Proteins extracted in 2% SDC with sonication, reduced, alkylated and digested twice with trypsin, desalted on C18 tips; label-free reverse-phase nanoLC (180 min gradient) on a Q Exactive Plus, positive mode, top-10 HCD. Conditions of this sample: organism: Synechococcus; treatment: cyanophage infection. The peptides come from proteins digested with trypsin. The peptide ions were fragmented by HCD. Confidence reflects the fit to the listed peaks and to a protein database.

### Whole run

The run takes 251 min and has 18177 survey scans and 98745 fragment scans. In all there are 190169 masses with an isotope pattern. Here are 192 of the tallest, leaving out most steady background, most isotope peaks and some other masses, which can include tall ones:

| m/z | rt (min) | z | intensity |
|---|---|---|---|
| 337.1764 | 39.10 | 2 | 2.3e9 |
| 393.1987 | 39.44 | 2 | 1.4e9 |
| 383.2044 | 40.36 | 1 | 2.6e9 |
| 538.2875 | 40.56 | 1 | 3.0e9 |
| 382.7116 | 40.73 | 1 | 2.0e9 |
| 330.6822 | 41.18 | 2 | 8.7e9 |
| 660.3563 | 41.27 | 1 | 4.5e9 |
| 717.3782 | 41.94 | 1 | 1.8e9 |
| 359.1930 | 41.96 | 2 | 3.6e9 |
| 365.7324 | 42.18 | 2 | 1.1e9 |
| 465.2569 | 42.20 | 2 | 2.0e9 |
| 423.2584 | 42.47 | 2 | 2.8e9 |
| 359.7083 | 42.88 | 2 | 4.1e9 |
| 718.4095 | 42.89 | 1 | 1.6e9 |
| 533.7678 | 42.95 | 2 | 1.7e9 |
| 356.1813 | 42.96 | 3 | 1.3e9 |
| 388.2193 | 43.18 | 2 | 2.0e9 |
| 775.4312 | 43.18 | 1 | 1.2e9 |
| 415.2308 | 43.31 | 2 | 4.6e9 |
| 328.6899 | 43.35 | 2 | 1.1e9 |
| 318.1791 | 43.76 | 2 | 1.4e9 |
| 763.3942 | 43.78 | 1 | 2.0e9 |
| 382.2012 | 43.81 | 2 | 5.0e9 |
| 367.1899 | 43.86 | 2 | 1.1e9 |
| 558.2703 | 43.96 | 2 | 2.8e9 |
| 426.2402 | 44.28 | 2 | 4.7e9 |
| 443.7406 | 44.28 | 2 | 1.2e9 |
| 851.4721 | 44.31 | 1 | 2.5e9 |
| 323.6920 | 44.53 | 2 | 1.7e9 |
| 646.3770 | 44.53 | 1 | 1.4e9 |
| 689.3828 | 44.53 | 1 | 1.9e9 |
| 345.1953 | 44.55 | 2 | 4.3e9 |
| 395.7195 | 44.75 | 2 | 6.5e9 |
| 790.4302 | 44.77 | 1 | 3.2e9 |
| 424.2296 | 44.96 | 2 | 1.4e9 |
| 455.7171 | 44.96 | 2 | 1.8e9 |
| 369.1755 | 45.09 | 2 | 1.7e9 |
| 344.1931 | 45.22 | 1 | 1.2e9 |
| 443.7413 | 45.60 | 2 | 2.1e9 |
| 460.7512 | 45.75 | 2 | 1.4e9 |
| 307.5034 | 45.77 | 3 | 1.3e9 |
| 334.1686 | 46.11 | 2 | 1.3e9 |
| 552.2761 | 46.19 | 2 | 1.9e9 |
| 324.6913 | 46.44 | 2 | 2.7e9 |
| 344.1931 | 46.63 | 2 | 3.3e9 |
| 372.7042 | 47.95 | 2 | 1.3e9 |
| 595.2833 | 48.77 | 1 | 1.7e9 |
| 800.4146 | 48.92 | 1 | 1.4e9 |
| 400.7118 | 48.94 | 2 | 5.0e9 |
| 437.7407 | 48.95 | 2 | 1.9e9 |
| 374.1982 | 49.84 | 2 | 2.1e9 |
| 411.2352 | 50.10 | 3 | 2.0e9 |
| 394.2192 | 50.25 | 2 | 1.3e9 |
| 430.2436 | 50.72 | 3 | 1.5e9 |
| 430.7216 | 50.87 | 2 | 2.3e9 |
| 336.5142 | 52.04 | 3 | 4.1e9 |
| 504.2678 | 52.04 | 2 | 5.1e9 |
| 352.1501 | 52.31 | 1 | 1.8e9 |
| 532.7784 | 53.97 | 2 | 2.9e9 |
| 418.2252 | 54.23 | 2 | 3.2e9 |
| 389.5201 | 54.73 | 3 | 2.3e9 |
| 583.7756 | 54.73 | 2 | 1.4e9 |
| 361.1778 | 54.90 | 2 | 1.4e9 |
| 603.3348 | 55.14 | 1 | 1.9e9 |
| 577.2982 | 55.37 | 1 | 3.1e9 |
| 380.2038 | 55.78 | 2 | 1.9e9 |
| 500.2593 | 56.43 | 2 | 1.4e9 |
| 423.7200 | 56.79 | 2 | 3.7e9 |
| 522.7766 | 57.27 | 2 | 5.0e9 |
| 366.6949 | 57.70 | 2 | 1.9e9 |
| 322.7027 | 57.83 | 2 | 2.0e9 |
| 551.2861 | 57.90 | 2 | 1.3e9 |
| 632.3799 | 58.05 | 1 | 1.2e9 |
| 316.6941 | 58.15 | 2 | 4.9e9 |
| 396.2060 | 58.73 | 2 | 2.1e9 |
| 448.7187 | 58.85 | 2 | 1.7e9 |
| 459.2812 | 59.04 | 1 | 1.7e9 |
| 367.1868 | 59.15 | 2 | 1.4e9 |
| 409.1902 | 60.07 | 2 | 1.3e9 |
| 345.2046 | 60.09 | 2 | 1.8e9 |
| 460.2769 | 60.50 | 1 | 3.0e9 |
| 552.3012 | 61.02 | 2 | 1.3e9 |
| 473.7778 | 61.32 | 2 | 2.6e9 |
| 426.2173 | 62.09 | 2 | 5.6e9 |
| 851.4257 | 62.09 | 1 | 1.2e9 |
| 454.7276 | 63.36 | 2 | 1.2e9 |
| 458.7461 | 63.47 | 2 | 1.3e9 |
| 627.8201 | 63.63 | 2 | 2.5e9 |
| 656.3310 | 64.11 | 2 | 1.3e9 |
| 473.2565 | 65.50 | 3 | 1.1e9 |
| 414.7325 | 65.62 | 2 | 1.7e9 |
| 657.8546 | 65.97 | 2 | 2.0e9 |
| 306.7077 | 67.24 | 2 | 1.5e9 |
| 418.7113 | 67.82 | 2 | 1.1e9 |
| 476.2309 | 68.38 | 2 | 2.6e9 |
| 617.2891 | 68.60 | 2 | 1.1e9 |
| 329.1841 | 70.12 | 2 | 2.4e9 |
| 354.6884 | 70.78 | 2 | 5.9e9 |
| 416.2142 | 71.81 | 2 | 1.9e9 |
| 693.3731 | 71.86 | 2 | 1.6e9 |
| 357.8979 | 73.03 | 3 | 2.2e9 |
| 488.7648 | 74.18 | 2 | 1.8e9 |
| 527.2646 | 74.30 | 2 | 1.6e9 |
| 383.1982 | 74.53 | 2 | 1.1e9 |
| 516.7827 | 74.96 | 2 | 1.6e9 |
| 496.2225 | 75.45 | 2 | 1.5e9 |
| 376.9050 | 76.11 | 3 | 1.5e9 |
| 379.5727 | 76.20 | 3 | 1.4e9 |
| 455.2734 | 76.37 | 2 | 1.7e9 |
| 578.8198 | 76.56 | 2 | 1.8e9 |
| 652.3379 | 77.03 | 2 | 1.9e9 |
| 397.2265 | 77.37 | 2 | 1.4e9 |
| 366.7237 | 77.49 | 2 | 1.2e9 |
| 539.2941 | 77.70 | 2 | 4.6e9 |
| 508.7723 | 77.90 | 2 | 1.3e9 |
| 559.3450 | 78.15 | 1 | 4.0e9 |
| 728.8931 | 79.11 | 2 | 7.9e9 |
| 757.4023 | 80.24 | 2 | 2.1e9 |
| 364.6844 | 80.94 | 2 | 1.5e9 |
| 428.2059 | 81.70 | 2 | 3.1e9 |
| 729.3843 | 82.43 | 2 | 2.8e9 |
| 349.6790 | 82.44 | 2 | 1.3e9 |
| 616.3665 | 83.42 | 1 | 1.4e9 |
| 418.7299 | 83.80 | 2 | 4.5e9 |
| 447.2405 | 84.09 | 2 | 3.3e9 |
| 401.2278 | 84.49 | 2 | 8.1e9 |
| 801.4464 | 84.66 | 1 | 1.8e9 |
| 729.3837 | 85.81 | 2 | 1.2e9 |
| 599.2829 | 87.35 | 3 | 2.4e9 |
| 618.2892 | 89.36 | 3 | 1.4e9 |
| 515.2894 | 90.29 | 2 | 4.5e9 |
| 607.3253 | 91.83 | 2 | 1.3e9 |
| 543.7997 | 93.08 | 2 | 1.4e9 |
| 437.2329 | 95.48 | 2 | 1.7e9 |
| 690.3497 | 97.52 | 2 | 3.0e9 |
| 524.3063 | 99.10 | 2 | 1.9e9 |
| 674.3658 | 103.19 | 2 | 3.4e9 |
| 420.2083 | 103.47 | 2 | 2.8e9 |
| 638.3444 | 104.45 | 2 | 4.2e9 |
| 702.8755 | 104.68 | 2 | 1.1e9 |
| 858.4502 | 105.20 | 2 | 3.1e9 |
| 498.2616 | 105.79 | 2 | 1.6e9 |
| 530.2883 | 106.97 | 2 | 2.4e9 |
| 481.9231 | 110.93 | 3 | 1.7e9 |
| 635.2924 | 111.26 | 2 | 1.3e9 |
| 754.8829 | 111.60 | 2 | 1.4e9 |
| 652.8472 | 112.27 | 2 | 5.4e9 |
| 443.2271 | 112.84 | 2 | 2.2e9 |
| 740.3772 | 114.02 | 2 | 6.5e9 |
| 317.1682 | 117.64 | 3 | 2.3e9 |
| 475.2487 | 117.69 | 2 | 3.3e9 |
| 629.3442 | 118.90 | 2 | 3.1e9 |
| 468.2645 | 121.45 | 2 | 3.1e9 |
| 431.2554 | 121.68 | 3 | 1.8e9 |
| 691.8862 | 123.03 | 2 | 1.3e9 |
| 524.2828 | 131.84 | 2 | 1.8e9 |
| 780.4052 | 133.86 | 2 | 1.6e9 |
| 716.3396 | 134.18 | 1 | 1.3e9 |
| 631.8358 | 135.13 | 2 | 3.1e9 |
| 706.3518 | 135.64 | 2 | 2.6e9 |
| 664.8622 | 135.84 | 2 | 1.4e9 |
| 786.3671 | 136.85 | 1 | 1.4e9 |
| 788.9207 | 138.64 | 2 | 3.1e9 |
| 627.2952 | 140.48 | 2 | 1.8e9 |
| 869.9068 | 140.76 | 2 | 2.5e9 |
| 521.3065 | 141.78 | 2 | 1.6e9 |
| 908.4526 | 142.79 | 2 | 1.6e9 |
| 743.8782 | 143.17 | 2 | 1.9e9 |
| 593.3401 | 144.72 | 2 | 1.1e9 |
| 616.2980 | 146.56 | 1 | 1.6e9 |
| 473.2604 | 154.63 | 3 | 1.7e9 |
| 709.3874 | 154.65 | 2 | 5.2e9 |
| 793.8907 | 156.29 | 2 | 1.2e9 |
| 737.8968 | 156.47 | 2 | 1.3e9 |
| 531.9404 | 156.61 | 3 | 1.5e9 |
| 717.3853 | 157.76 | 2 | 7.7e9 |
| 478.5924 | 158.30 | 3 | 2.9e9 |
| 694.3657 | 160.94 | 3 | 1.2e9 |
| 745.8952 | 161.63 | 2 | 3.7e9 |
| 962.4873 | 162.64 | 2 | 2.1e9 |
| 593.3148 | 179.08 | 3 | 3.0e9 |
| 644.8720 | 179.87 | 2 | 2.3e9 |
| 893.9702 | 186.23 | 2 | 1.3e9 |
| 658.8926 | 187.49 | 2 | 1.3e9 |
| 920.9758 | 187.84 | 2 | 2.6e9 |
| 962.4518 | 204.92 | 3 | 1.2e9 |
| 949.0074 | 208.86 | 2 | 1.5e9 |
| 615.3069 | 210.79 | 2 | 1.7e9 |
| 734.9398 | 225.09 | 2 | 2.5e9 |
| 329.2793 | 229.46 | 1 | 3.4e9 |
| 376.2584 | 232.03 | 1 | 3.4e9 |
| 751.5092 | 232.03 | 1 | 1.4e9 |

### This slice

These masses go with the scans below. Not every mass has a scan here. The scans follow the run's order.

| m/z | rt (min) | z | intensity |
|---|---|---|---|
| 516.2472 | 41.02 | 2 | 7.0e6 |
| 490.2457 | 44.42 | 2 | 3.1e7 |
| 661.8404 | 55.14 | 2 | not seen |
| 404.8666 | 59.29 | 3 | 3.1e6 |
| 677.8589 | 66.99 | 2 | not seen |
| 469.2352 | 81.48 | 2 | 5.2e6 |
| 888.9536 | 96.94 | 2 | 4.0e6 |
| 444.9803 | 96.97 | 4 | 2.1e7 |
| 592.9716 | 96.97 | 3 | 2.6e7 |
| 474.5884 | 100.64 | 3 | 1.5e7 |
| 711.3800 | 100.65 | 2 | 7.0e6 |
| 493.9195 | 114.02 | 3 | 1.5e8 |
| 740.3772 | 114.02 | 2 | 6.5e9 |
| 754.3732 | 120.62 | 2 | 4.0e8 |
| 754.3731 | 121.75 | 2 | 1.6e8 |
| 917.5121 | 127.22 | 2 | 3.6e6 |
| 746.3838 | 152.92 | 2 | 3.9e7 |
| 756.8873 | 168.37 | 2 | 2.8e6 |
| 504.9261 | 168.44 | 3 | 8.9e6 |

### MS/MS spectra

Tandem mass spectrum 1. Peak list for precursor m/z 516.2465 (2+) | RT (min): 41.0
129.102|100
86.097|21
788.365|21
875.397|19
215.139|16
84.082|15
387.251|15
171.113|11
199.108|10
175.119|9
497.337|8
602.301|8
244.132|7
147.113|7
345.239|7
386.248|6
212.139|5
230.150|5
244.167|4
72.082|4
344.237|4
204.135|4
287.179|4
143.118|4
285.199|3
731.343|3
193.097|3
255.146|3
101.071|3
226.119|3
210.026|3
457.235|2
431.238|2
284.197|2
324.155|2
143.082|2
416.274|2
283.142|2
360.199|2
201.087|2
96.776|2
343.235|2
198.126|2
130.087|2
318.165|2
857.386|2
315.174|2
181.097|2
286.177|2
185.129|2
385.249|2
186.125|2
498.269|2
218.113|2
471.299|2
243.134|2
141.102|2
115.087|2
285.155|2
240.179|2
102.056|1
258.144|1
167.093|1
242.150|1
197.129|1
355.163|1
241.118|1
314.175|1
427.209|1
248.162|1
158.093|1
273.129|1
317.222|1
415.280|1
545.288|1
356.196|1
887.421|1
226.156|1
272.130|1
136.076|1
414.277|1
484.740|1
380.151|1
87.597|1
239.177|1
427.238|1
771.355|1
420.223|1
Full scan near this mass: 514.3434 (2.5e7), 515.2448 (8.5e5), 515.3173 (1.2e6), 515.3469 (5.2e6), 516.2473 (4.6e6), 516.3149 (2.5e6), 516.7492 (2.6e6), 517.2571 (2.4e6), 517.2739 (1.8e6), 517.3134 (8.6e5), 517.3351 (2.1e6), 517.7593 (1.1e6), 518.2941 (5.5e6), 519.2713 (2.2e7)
Putative peptide: [+57.0215]-VSGEGNAGQR
Estimated confidence: strong, 85%
Annotated peaks: imm. V at 72.082; imm. Q at 101.071; imm. E at 102.056; a1 at 129.102; y1-NH3 at 158.093; y1 at 175.119; b2-H2O at 226.119; b2 at 244.132; b3-H2O at 283.142; y3 at 360.199; y4 at 431.238; y6 at 602.301; y7 at 731.343; y8 at 788.365; y9 at 875.397

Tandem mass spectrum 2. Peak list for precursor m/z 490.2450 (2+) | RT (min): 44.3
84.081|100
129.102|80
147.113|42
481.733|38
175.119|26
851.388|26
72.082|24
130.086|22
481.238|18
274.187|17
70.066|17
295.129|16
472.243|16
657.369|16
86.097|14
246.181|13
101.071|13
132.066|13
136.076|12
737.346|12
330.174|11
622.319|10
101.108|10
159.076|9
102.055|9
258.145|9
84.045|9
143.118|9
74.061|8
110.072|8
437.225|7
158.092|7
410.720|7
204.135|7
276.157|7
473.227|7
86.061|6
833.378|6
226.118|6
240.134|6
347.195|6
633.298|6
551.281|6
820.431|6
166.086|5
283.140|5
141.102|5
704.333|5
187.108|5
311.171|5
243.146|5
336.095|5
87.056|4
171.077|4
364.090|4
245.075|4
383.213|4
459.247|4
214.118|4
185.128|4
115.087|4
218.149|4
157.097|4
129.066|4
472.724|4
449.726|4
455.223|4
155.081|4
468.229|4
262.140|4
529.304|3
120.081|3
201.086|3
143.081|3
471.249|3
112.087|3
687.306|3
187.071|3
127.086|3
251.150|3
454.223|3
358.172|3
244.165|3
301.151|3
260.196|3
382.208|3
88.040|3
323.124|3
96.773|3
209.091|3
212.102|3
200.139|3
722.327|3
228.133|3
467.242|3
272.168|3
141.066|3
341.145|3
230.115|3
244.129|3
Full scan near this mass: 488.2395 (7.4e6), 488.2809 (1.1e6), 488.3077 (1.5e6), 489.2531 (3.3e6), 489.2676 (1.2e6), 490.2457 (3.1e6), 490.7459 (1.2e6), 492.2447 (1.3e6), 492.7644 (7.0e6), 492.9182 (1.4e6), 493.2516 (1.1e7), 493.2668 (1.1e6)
Putative peptide: KNQDAFEK
Estimated confidence: moderate, 65%
Alternative assignments: KNDQAFEK [very weak, 30%]
Annotated peaks (best match): imm. E-H2O at 84.045; imm. K-NH3 at 84.081; imm. N at 87.056; imm. D at 88.040; imm. Q at 101.071; a1 at 101.108; imm. E at 102.055; imm. F at 120.081; y1-H2O at 129.102; y1-NH3 at 130.086; y1 at 147.113; b2-NH3 at 226.118; b2 at 243.146; y2-H2O at 258.145; y2 at 276.157; precursor-H2O++ at 481.238; precursor-NH3++ at 481.733; b6-NH3 at 687.306; b6 at 704.333; y6 at 737.346; b7 at 833.378; y7 at 851.388

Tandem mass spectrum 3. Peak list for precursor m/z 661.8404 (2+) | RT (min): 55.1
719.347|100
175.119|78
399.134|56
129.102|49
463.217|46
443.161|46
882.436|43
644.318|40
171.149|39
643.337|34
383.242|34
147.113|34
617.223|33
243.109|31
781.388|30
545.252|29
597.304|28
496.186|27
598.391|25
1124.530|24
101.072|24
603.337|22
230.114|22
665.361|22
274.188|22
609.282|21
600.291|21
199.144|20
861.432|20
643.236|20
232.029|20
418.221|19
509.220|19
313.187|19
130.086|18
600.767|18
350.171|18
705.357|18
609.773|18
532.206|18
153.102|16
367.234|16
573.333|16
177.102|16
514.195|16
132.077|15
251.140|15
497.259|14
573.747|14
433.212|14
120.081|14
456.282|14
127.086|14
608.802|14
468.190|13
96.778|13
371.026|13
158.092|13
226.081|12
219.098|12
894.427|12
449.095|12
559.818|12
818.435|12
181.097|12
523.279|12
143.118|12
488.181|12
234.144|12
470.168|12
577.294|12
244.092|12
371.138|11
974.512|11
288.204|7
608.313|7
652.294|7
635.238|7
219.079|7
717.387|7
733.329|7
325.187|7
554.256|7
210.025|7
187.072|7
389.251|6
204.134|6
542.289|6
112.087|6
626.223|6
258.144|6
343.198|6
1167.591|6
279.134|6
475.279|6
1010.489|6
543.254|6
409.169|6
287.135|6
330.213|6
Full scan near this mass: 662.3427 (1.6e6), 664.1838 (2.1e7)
Putative peptide: VVNQTSM[+15.9949]SATIR
Estimated confidence: very strong, 99%
Annotated peaks: imm. Q at 101.072; imm. R-NH3 at 112.087; y1-NH3 at 158.092; a2 at 171.149; y1 at 175.119; b2 at 199.144; y2 at 288.204; b3 at 313.187; y3 at 389.251; y8-NH3++ at 433.212; b5 at 542.289; y10-NH3++ at 554.256; y7-CH4SO at 717.387; y7 at 781.388; y8-CH4SO at 818.435; y8 at 882.436; y9 at 1010.489; y10 at 1124.530

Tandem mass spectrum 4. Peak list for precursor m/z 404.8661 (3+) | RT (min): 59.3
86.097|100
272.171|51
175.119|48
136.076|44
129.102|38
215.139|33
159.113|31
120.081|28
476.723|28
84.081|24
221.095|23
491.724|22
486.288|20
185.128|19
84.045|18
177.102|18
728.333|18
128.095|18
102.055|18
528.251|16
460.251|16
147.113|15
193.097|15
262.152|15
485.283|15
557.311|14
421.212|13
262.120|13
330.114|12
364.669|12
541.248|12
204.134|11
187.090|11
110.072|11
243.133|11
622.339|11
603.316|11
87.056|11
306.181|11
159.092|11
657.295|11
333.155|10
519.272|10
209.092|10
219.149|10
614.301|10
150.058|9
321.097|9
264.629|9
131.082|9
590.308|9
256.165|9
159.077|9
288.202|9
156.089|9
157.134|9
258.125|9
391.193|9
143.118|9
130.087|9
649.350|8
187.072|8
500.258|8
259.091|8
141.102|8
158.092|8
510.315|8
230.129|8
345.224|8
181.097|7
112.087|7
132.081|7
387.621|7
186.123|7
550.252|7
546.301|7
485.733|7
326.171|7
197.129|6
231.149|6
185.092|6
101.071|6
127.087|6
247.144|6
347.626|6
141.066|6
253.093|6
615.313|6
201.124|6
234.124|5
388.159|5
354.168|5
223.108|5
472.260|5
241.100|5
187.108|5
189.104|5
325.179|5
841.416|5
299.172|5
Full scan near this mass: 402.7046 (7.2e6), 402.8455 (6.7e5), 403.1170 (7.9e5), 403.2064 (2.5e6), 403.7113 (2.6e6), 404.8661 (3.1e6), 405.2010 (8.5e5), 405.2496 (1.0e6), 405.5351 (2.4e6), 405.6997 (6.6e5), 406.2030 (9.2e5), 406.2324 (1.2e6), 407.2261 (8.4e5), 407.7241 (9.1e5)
Putative peptide: LEELAEHESR
Estimated confidence: very strong, 99%
Annotated peaks: imm. E-H2O at 84.045; imm. L/I at 86.097; imm. E at 102.055; imm. H at 110.072; imm. R-NH3 at 112.087; y1-NH3 at 158.092; y1 at 175.119; a2 at 215.139; b2 at 243.133; y2 at 262.152; y4++ at 264.629; b3-H2O at 354.168; y6++ at 364.669; y3 at 391.193; y7++ at 421.212; y8-H2O++ at 476.723; y8++ at 485.733; y4 at 528.251; y9-H2O++ at 541.248; y9++ at 550.252; y5 at 657.295; y6 at 728.333; y7 at 841.416

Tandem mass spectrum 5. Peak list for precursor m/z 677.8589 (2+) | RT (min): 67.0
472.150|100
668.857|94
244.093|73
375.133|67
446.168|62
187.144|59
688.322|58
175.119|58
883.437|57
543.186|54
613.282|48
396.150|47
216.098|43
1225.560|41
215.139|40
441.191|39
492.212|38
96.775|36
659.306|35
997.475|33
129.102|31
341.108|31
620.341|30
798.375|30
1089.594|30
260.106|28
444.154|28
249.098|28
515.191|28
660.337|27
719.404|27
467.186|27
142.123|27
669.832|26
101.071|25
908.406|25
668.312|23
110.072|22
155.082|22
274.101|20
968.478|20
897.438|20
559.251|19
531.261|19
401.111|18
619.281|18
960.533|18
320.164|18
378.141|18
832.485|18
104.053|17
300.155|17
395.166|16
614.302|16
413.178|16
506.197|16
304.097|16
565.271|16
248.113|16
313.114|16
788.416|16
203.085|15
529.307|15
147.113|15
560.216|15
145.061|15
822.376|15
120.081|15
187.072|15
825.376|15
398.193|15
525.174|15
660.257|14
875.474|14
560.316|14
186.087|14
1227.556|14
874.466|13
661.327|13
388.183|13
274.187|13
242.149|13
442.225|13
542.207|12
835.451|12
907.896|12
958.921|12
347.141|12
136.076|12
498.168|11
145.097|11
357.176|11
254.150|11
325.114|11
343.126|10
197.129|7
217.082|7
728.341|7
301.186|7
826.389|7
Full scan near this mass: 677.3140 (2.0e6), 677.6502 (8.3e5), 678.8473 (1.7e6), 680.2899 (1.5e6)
Putative peptide: QHEQLVSTASVR
Estimated confidence: very strong, 99%
Annotated peaks: a1 at 101.071; imm. H at 110.072; y1 at 175.119; b2-H2O at 248.113; b2-NH3 at 249.098; y2 at 274.187; b3-NH3 at 378.141; b3 at 395.166; b4-NH3 at 506.197; b5-NH3 at 619.281; y6 at 620.341; precursor-H2O++ at 668.857; y7 at 719.404; y8 at 832.485; y9 at 960.533; y10 at 1089.594

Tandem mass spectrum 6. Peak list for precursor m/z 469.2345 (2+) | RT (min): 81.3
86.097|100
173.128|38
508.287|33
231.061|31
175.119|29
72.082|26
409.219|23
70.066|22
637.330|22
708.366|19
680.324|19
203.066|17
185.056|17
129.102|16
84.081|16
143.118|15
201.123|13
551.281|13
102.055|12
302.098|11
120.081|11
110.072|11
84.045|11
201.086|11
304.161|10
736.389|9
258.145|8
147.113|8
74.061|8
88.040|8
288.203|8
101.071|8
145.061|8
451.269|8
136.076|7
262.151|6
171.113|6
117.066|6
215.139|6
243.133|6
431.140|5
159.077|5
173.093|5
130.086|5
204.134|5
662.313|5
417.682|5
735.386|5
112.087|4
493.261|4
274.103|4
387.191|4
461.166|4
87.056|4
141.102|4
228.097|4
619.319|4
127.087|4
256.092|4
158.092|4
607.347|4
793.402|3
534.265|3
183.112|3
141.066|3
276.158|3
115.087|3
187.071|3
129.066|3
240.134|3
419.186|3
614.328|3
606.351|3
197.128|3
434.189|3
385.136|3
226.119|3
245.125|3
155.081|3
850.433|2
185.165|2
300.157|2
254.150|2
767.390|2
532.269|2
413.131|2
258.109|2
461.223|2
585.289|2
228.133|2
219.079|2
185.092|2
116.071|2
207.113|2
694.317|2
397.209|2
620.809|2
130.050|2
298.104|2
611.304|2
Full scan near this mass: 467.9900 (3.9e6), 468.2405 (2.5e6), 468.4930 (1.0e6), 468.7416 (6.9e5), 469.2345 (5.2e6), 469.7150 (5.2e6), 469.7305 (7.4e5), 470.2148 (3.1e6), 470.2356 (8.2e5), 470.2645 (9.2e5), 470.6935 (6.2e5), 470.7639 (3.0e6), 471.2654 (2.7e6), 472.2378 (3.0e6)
Putative peptide: SGLEFQEK
Estimated confidence: strong, 90%
Annotated peaks: imm. E-H2O at 84.045; imm. K-NH3 at 84.081; imm. L/I at 86.097; imm. Q at 101.071; imm. E at 102.055; a2 at 117.066; imm. F at 120.081; y1-H2O at 129.102; y1-NH3 at 130.086; b2 at 145.061; y1 at 147.113; b3-H2O at 240.134; b3 at 258.145; y2 at 276.158; internal-GLE at 300.157; b4 at 387.191; y6++ at 397.209; b5 at 534.265; y4 at 551.281; b6 at 662.313; y5 at 680.324; y6 at 793.402; y7 at 850.433

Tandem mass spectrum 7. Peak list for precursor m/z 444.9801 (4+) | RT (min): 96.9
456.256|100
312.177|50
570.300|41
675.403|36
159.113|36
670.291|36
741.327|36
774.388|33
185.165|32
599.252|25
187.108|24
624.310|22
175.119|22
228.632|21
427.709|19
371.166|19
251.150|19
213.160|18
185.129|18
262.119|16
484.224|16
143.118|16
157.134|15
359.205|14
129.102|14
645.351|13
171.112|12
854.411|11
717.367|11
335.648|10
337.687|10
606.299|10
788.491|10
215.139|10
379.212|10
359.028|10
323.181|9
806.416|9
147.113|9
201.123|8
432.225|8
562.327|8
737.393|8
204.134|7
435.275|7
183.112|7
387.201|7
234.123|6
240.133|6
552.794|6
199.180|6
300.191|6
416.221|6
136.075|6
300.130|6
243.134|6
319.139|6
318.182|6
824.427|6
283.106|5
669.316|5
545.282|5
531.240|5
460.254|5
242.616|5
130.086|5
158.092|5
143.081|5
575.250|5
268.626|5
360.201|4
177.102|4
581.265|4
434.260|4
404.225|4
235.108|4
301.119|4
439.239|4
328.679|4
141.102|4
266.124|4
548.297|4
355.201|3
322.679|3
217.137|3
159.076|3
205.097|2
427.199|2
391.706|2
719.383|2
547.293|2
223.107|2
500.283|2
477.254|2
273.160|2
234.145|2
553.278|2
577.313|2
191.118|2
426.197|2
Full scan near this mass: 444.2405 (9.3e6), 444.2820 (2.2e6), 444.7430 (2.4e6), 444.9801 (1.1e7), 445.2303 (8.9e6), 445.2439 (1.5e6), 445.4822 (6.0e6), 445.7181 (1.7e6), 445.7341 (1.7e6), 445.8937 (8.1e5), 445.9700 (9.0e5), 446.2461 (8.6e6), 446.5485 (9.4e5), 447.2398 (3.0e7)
Putative peptide: LHQSTGLSVLAADGDHR
Estimated confidence: very strong, 99%
Annotated peaks: y1-NH3 at 158.092; y1 at 175.119; y3-H2O++ at 205.097; y4++ at 242.616; b2 at 251.150; y5++ at 300.130; internal-LSV at 300.191; y2 at 312.177; y6++ at 335.648; y7++ at 371.166; b3 at 379.212; y3 at 427.199; y8++ at 427.709; y4 at 484.224; y5 at 599.252; b6-H2O at 606.299; b6 at 624.310; y6 at 670.291; b7-H2O at 719.383; b7 at 737.393; y7 at 741.327; b8-H2O at 806.416; b8 at 824.427; y8 at 854.411

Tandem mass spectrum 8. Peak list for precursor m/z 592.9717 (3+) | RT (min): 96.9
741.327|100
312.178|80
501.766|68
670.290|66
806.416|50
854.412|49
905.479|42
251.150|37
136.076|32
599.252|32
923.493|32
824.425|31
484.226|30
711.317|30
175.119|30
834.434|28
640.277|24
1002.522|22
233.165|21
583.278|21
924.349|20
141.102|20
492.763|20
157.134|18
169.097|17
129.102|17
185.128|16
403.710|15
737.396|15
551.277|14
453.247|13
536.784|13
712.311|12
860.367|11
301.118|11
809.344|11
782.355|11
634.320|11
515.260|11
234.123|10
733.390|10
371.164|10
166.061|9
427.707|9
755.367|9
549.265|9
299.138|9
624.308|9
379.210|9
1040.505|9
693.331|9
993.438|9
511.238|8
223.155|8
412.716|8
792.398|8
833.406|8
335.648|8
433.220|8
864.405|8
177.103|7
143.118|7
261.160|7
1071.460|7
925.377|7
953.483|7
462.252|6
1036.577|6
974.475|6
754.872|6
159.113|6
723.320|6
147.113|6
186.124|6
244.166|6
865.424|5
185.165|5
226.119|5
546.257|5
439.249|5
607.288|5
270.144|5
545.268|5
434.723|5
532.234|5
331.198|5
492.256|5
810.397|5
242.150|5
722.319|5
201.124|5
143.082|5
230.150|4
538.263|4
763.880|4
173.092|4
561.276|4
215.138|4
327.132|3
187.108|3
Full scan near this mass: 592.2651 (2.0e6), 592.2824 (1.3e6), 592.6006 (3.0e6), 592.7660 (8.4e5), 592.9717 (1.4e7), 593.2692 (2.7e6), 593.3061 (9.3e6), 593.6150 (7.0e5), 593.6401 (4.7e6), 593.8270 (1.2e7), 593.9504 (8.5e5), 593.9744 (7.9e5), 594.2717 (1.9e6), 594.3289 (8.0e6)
Same neutral mass as scan 7, in a different charge state and at about the same time. The peaks in common include that scan's y4, y5, y6, y6++, y7, y7++, y8 and y8++.
Putative peptide: LHQSTGLSVLAADGDHR
Estimated confidence: very strong, 99%
Annotated peaks: internal-AA at 143.082; internal-LA-CO at 157.134; internal-SV-CO at 159.113; internal-SV-H2O at 169.097; y1 at 175.119; internal-LA at 185.128; internal-SV at 187.108; internal-LS at 201.124; a2 at 223.155; b2 at 251.150; y2 at 312.178; y6-NH3++ at 327.132; y6++ at 335.648; y7++ at 371.164; b3 at 379.210; b8-H2O++ at 403.710; b8++ at 412.716; y8++ at 427.707; b9-H2O++ at 453.247; b9++ at 462.252; y4 at 484.226; y5 at 599.252; b6-NH3 at 607.288; b6 at 624.308; y6 at 670.290; y7-H2O at 723.320; b7 at 737.396; y7 at 741.327; y15-H2O++ at 754.872; y15-NH3++ at 755.367; y15++ at 763.880; b8-H2O at 806.416; b8 at 824.425; y8 at 854.412; b9-H2O at 905.479; b9 at 923.493; y9 at 953.483; b10 at 1036.577; y10 at 1040.505

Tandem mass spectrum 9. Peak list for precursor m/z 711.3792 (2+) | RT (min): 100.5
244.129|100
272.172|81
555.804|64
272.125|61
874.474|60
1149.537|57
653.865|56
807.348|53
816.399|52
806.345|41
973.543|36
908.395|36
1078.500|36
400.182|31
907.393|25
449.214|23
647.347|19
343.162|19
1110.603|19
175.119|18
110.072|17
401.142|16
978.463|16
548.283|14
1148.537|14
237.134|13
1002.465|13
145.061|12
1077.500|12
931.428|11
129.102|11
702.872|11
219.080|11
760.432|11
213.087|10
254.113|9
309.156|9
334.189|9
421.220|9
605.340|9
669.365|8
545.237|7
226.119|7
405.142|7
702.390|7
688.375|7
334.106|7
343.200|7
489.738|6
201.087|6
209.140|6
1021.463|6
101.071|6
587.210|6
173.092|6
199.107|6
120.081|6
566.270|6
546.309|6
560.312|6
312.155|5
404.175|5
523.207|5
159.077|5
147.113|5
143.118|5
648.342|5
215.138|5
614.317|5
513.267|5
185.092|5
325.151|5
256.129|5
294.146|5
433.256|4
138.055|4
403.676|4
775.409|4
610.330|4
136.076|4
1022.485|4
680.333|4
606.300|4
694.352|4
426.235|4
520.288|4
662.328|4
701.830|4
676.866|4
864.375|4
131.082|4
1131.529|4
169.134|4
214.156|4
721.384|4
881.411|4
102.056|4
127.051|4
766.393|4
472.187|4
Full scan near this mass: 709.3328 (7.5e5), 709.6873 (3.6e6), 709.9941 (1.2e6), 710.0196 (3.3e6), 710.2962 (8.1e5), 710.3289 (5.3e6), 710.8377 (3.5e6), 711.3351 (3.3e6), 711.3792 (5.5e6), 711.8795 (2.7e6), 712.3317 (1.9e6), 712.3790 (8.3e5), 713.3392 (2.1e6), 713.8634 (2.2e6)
Putative peptide: DPVHVNITGGGVTR
Estimated confidence: very strong, 99%
Annotated peaks: imm. H at 110.072; y1 at 175.119; a2 at 185.092; b2 at 213.087; b3-H2O at 294.146; b3 at 312.155; internal-PVH at 334.189; a4 at 421.220; internal-PVHV at 433.256; b4 at 449.214; a5 at 520.288; b5 at 548.283; y11++ at 555.804; y12++ at 605.340; y7 at 647.347; y13++ at 653.865; b6 at 662.328; y8 at 760.432; b7 at 775.409; y9 at 874.474; y10 at 973.543; y11 at 1110.603

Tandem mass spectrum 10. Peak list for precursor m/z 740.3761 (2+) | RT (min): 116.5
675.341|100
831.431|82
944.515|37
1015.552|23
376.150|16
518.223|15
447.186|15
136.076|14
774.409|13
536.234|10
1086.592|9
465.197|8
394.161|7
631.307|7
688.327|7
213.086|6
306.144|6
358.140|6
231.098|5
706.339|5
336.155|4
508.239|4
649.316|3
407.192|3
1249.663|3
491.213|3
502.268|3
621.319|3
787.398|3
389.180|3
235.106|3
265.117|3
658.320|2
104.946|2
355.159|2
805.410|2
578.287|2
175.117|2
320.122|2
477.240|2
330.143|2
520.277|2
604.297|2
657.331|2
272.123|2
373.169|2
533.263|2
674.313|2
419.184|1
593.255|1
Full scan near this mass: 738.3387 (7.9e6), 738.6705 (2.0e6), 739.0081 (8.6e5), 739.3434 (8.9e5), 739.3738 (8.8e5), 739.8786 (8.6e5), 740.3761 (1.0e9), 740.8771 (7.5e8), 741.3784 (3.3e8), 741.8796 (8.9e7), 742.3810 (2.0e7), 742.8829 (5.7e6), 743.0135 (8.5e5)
Putative peptide: ETYAALGVPTGSASR
Estimated confidence: very strong, 99%
Annotated peaks: imm. Y at 136.076; y1 at 175.117; b2-H2O at 213.086; b2 at 231.098; internal-YA at 235.106; internal-TY at 265.117; internal-YAA at 306.144; internal-TYA at 336.155; b3-H2O at 376.150; b3 at 394.161; internal-TYAA at 407.192; b4-H2O at 447.186; b4 at 465.197; y5 at 477.240; a5 at 508.239; b5-H2O at 518.223; b5 at 536.234; y6 at 578.287; a6 at 621.319; b6-H2O at 631.307; b6 at 649.316; y7-H2O at 657.331; y7-NH3 at 658.320; y7 at 675.341; b7-H2O at 688.327; b7 at 706.339; y8 at 774.409; b8-H2O at 787.398; b8 at 805.410; y9 at 831.431; y10 at 944.515; y11 at 1015.552; y12 at 1086.592; y13 at 1249.663

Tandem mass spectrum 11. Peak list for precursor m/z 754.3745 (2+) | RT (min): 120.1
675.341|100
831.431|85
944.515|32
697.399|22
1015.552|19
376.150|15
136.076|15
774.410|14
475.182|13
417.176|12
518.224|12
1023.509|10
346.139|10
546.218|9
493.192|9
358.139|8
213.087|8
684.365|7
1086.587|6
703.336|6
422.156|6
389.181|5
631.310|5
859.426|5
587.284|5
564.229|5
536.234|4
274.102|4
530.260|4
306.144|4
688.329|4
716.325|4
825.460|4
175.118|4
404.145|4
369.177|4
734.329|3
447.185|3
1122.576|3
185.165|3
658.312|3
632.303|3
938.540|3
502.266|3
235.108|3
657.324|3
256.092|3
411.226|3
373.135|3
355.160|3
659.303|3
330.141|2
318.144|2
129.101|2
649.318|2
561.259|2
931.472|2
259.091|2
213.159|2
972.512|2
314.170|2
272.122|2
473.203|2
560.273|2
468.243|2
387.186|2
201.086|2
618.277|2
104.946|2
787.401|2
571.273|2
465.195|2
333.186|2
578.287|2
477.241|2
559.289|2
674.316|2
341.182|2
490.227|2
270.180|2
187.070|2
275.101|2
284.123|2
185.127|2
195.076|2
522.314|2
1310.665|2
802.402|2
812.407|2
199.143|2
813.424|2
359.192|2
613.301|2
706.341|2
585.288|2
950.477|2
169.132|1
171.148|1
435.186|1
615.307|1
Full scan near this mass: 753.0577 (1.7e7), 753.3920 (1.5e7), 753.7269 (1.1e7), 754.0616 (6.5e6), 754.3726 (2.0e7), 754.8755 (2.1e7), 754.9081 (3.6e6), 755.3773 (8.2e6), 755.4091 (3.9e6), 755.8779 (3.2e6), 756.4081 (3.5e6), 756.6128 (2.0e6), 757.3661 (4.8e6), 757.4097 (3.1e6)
Compared with scan 10, the neutral mass is about 28.00 Da heavier. Recurring here: that scan's y5, y6, y7, y8, y9, y10, y11 and y12. Moved by the same mass: that scan's b2 to 259.091, b3 to 422.156, b4 to 493.192, b5 to 564.229, b7 to 734.329.
Putative peptide: ET[+27.9949]YAALGVPTGSASR
Estimated confidence: moderate, 75%
Alternative assignments: [+27.9949]-ETYAALGVPTGSASR [very weak, 10%]
Annotated peaks (best match): imm. Y at 136.076; y1 at 175.118; internal-AL at 185.127; internal-YA at 235.108; b2 at 259.091; internal-LGV at 270.180; internal-YAA at 306.144; y3 at 333.186; b3-H2O at 404.145; b3 at 422.156; internal-T[+27.9949]YAA at 435.186; a4 at 465.195; b4-H2O at 475.182; y5 at 477.241; b4 at 493.192; a5 at 536.234; b5-H2O at 546.218; y6-H2O at 560.273; y6-NH3 at 561.259; b5 at 564.229; y6 at 578.287; y7-H2O at 657.324; y7-NH3 at 658.312; b6-H2O at 659.303; y7 at 675.341; a7 at 706.341; b7-H2O at 716.325; b7 at 734.329; y8 at 774.410; y9-H2O at 813.424; y9 at 831.431; y10 at 944.515; y11 at 1015.552; y12 at 1086.587

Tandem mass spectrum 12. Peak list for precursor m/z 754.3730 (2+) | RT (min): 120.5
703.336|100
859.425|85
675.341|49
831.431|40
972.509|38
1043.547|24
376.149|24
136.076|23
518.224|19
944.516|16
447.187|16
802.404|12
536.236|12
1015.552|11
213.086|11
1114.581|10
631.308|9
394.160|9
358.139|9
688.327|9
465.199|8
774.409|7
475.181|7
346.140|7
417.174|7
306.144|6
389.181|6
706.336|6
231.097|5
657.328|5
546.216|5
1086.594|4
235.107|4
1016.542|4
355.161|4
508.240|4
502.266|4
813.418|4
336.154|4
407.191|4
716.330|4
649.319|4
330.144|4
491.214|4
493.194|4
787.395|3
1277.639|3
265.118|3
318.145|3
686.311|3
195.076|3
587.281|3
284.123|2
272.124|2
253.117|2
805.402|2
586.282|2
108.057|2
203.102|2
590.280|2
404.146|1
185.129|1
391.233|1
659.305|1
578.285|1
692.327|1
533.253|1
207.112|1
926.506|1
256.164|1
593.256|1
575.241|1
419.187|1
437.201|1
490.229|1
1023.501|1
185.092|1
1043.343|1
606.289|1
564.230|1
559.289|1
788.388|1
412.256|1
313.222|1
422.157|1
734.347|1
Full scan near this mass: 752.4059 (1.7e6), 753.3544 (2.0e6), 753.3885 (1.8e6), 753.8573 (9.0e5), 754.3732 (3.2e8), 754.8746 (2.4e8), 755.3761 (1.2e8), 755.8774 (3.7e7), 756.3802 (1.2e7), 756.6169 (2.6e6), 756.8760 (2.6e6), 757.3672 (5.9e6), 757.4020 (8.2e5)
Putative peptide: ETYAALGVPTGSAS[+27.9949]R
Estimated confidence: very weak, 35%
Alternative assignments: ETYAALGVPTGS[+27.9949]ASR [very weak, 35%]; ETYAALGVPT[+27.9949]GSASR [very weak, 20%]
Annotated peaks (best match): imm. Y at 136.076; internal-AL at 185.129; a2 at 203.102; internal-YA-CO at 207.112; b2-H2O at 213.086; b2 at 231.097; internal-YA at 235.107; internal-AAL at 256.164; internal-TY at 265.118; internal-YAA at 306.144; internal-TYA-H2O at 318.145; internal-TYA at 336.154; b3-H2O at 376.149; b3 at 394.160; internal-TYAA at 407.191; a4 at 437.201; b4-H2O at 447.187; b4 at 465.199; a5 at 508.240; b5-H2O at 518.224; b5 at 536.236; y6 at 606.289; b6-H2O at 631.308; b6 at 649.319; y7-NH3 at 686.311; b7-H2O at 688.327; y7 at 703.336; b7 at 706.336; b8-H2O at 787.395; y8 at 802.404; b8 at 805.402; y9 at 859.425; y10 at 972.509; y11 at 1043.547; y12 at 1114.581; y13 at 1277.639

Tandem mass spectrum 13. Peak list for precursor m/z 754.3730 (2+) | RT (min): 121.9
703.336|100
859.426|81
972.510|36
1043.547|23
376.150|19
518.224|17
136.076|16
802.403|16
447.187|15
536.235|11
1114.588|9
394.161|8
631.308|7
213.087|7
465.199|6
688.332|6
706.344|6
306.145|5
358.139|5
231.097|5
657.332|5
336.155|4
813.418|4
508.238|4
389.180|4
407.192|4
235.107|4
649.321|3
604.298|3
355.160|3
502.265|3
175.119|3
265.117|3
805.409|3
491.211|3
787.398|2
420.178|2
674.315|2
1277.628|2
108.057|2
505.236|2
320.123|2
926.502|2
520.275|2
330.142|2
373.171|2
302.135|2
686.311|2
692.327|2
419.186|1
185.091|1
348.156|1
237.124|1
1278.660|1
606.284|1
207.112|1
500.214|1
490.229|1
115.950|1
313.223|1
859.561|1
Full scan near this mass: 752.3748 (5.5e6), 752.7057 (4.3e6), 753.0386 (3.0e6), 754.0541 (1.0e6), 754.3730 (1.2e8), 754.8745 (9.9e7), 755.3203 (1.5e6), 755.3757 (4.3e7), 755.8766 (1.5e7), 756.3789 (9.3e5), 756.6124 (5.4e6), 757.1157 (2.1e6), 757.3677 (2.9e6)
Putative peptide: ETYAALGVPTGS[+27.9949]ASR
Estimated confidence: weak, 45%
Alternative assignments: ETYAALGVPTGSAS[+27.9949]R [weak, 45%]
Annotated peaks (best match): imm. Y at 136.076; y1 at 175.119; internal-YA-CO at 207.112; b2-H2O at 213.087; b2 at 231.097; internal-YA at 235.107; internal-TY-CO at 237.124; internal-TY at 265.117; internal-YAA at 306.145; internal-TYA at 336.155; b3-H2O at 376.150; b3 at 394.161; internal-TYAA at 407.192; b4-H2O at 447.187; b4 at 465.199; y5 at 505.236; a5 at 508.238; b5-H2O at 518.224; b5 at 536.235; y6 at 606.284; b6-H2O at 631.308; b6 at 649.321; y7-NH3 at 686.311; b7-H2O at 688.332; y7 at 703.336; b7 at 706.344; b8-H2O at 787.398; y8 at 802.403; b8 at 805.409; y9 at 859.426; y10 at 972.510; y11 at 1043.547; y12 at 1114.588

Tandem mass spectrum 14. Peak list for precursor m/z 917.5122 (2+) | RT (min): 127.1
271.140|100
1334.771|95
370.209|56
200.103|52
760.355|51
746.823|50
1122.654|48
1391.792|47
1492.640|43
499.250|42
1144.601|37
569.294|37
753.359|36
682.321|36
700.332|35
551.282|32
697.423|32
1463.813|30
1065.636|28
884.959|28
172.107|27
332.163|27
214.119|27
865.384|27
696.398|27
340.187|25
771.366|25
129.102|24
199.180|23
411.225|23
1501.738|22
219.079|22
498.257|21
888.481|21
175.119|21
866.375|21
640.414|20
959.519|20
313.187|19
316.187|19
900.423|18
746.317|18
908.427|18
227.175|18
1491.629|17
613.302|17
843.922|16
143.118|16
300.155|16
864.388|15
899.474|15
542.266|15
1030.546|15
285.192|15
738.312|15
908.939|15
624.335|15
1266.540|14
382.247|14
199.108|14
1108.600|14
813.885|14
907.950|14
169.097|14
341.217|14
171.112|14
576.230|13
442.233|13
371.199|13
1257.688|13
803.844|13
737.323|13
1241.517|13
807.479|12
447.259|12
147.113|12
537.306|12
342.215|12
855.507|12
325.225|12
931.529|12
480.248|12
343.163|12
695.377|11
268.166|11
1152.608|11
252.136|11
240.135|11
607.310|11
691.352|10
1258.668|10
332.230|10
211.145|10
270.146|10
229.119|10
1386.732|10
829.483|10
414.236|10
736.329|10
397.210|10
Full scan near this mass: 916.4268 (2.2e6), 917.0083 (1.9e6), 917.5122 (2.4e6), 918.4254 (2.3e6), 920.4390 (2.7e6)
Putative peptide: not identified

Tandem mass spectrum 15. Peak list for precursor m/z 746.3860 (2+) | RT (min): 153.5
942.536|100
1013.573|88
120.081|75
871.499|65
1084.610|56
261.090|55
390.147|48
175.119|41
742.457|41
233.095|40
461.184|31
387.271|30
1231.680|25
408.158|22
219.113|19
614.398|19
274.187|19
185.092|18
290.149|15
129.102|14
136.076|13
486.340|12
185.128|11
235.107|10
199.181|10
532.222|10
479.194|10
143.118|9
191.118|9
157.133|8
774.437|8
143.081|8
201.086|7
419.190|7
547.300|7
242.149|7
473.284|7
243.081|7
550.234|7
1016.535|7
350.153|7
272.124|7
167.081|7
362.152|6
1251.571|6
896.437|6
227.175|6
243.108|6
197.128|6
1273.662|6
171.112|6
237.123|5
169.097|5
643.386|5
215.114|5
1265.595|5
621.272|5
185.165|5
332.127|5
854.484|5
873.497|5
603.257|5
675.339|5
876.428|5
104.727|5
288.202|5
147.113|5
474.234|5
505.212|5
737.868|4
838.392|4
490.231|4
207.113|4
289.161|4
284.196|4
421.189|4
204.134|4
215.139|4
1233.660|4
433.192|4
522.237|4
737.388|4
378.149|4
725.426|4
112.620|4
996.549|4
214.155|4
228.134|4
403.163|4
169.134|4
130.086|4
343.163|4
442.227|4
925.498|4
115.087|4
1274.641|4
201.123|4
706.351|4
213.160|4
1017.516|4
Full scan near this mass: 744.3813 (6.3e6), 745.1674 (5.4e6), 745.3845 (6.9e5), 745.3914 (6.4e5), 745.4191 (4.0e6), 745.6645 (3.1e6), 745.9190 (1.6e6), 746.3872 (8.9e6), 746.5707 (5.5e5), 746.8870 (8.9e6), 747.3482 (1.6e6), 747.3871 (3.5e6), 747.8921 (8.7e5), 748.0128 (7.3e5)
Putative peptide: EMFAAAEQQVLVR
Estimated confidence: very strong, 99%
Annotated peaks: internal-AA-CO at 115.087; imm. F at 120.081; internal-AA at 143.081; y1 at 175.119; internal-VL-CO at 185.165; internal-FA-CO at 191.118; internal-AE at 201.086; internal-VL at 213.160; internal-FA at 219.113; internal-QV at 228.134; a2 at 233.095; b2-H2O at 243.081; b2 at 261.090; internal-AAE at 272.124; y2 at 274.187; internal-FAA at 290.149; internal-AAAE at 343.163; internal-MFA at 350.153; y3 at 387.271; b3-H2O at 390.147; b3 at 408.158; internal-MFAA at 421.189; b4-H2O at 461.184; b4 at 479.194; y4 at 486.340; a5 at 522.237; b5-H2O at 532.222; b5 at 550.234; b6-H2O at 603.257; y5 at 614.398; b6 at 621.272; y6-NH3 at 725.426; precursor-NH3++ at 737.868; y6 at 742.457; y7 at 871.499; y8 at 942.536; y9-NH3 at 996.549; y9 at 1013.573; y10 at 1084.610; y11 at 1231.680

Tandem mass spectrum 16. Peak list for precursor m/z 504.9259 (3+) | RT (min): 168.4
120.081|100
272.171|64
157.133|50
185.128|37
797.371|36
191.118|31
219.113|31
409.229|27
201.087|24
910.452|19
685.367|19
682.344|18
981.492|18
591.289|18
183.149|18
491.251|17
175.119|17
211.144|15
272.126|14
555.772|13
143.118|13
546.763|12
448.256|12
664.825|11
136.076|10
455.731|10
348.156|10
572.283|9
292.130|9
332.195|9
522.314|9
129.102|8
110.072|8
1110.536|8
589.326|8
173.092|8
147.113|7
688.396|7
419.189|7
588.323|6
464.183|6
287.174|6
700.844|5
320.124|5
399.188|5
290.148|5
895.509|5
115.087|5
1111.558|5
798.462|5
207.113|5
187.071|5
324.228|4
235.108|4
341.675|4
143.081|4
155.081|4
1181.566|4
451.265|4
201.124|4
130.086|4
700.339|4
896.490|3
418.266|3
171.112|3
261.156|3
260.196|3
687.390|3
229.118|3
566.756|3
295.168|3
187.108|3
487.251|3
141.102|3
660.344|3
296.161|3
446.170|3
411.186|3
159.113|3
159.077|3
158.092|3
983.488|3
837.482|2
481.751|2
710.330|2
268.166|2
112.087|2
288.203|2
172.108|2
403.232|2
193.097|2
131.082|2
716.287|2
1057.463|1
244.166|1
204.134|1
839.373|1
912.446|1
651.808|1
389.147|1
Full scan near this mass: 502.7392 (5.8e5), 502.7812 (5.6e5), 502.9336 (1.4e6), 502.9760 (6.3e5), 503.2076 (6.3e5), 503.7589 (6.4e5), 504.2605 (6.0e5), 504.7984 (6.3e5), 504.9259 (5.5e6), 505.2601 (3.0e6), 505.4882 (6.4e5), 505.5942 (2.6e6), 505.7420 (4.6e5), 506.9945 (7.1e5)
Putative peptide: LAFAEALDC[+57.0215]LHPR
Estimated confidence: very strong, 99%
Annotated peaks: imm. H at 110.072; imm. R-NH3 at 112.087; imm. F at 120.081; a2 at 157.133; y1-NH3 at 158.092; internal-AE-CO at 173.092; y1 at 175.119; b2 at 185.128; internal-AF-CO at 191.118; internal-AE at 201.087; internal-LD-CO at 201.124; internal-AF at 219.113; internal-LD at 229.118; internal-AEA at 272.126; y2 at 272.171; internal-AFA at 290.148; b3 at 332.195; y5++ at 341.675; internal-FAE at 348.156; internal-LDC[+57.0215] at 389.147; y6++ at 399.188; b4 at 403.232; y3 at 409.229; internal-AFAE at 419.189; y7++ at 455.731; y8++ at 491.251; y4 at 522.314; y9-H2O++ at 546.763; y9++ at 555.772; y10++ at 591.289; y11++ at 664.825; y5 at 682.344; y12++ at 700.339; y12++ isotope at 700.844; y6 at 797.371; y7 at 910.452; y8 at 981.492; y9 at 1110.536; y10 at 1181.566

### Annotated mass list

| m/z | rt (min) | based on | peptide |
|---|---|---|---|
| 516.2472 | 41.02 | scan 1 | [+57.0215]-VSGEGNAGQR |
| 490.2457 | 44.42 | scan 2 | KNQDAFEK (uncertain) |
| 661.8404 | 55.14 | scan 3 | VVNQTSM[+15.9949]SATIR |
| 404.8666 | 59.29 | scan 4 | LEELAEHESR |
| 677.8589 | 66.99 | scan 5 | QHEQLVSTASVR |
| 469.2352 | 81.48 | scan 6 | SGLEFQEK |
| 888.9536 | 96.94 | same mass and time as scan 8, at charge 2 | LHQSTGLSVLAADGDHR |
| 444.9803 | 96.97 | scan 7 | LHQSTGLSVLAADGDHR |
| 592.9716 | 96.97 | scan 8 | LHQSTGLSVLAADGDHR |
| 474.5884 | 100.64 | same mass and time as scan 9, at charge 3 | DPVHVNITGGGVTR |
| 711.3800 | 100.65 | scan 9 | DPVHVNITGGGVTR |
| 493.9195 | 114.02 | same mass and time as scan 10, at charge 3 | ETYAALGVPTGSASR |
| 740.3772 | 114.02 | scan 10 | ETYAALGVPTGSASR |
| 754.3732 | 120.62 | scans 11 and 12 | ET[+27.9949]YAALGVPTGSASR (site uncertain) |
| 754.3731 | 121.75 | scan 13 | ETYAALGVPTGS[+27.9949]ASR (site uncertain) |
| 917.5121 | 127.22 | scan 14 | unknown |
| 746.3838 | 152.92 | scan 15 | EMFAAAEQQVLVR |
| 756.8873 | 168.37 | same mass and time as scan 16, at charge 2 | LAFAEALDC[+57.0215]LHPR |
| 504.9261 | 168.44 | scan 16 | LAFAEALDC[+57.0215]LHPR |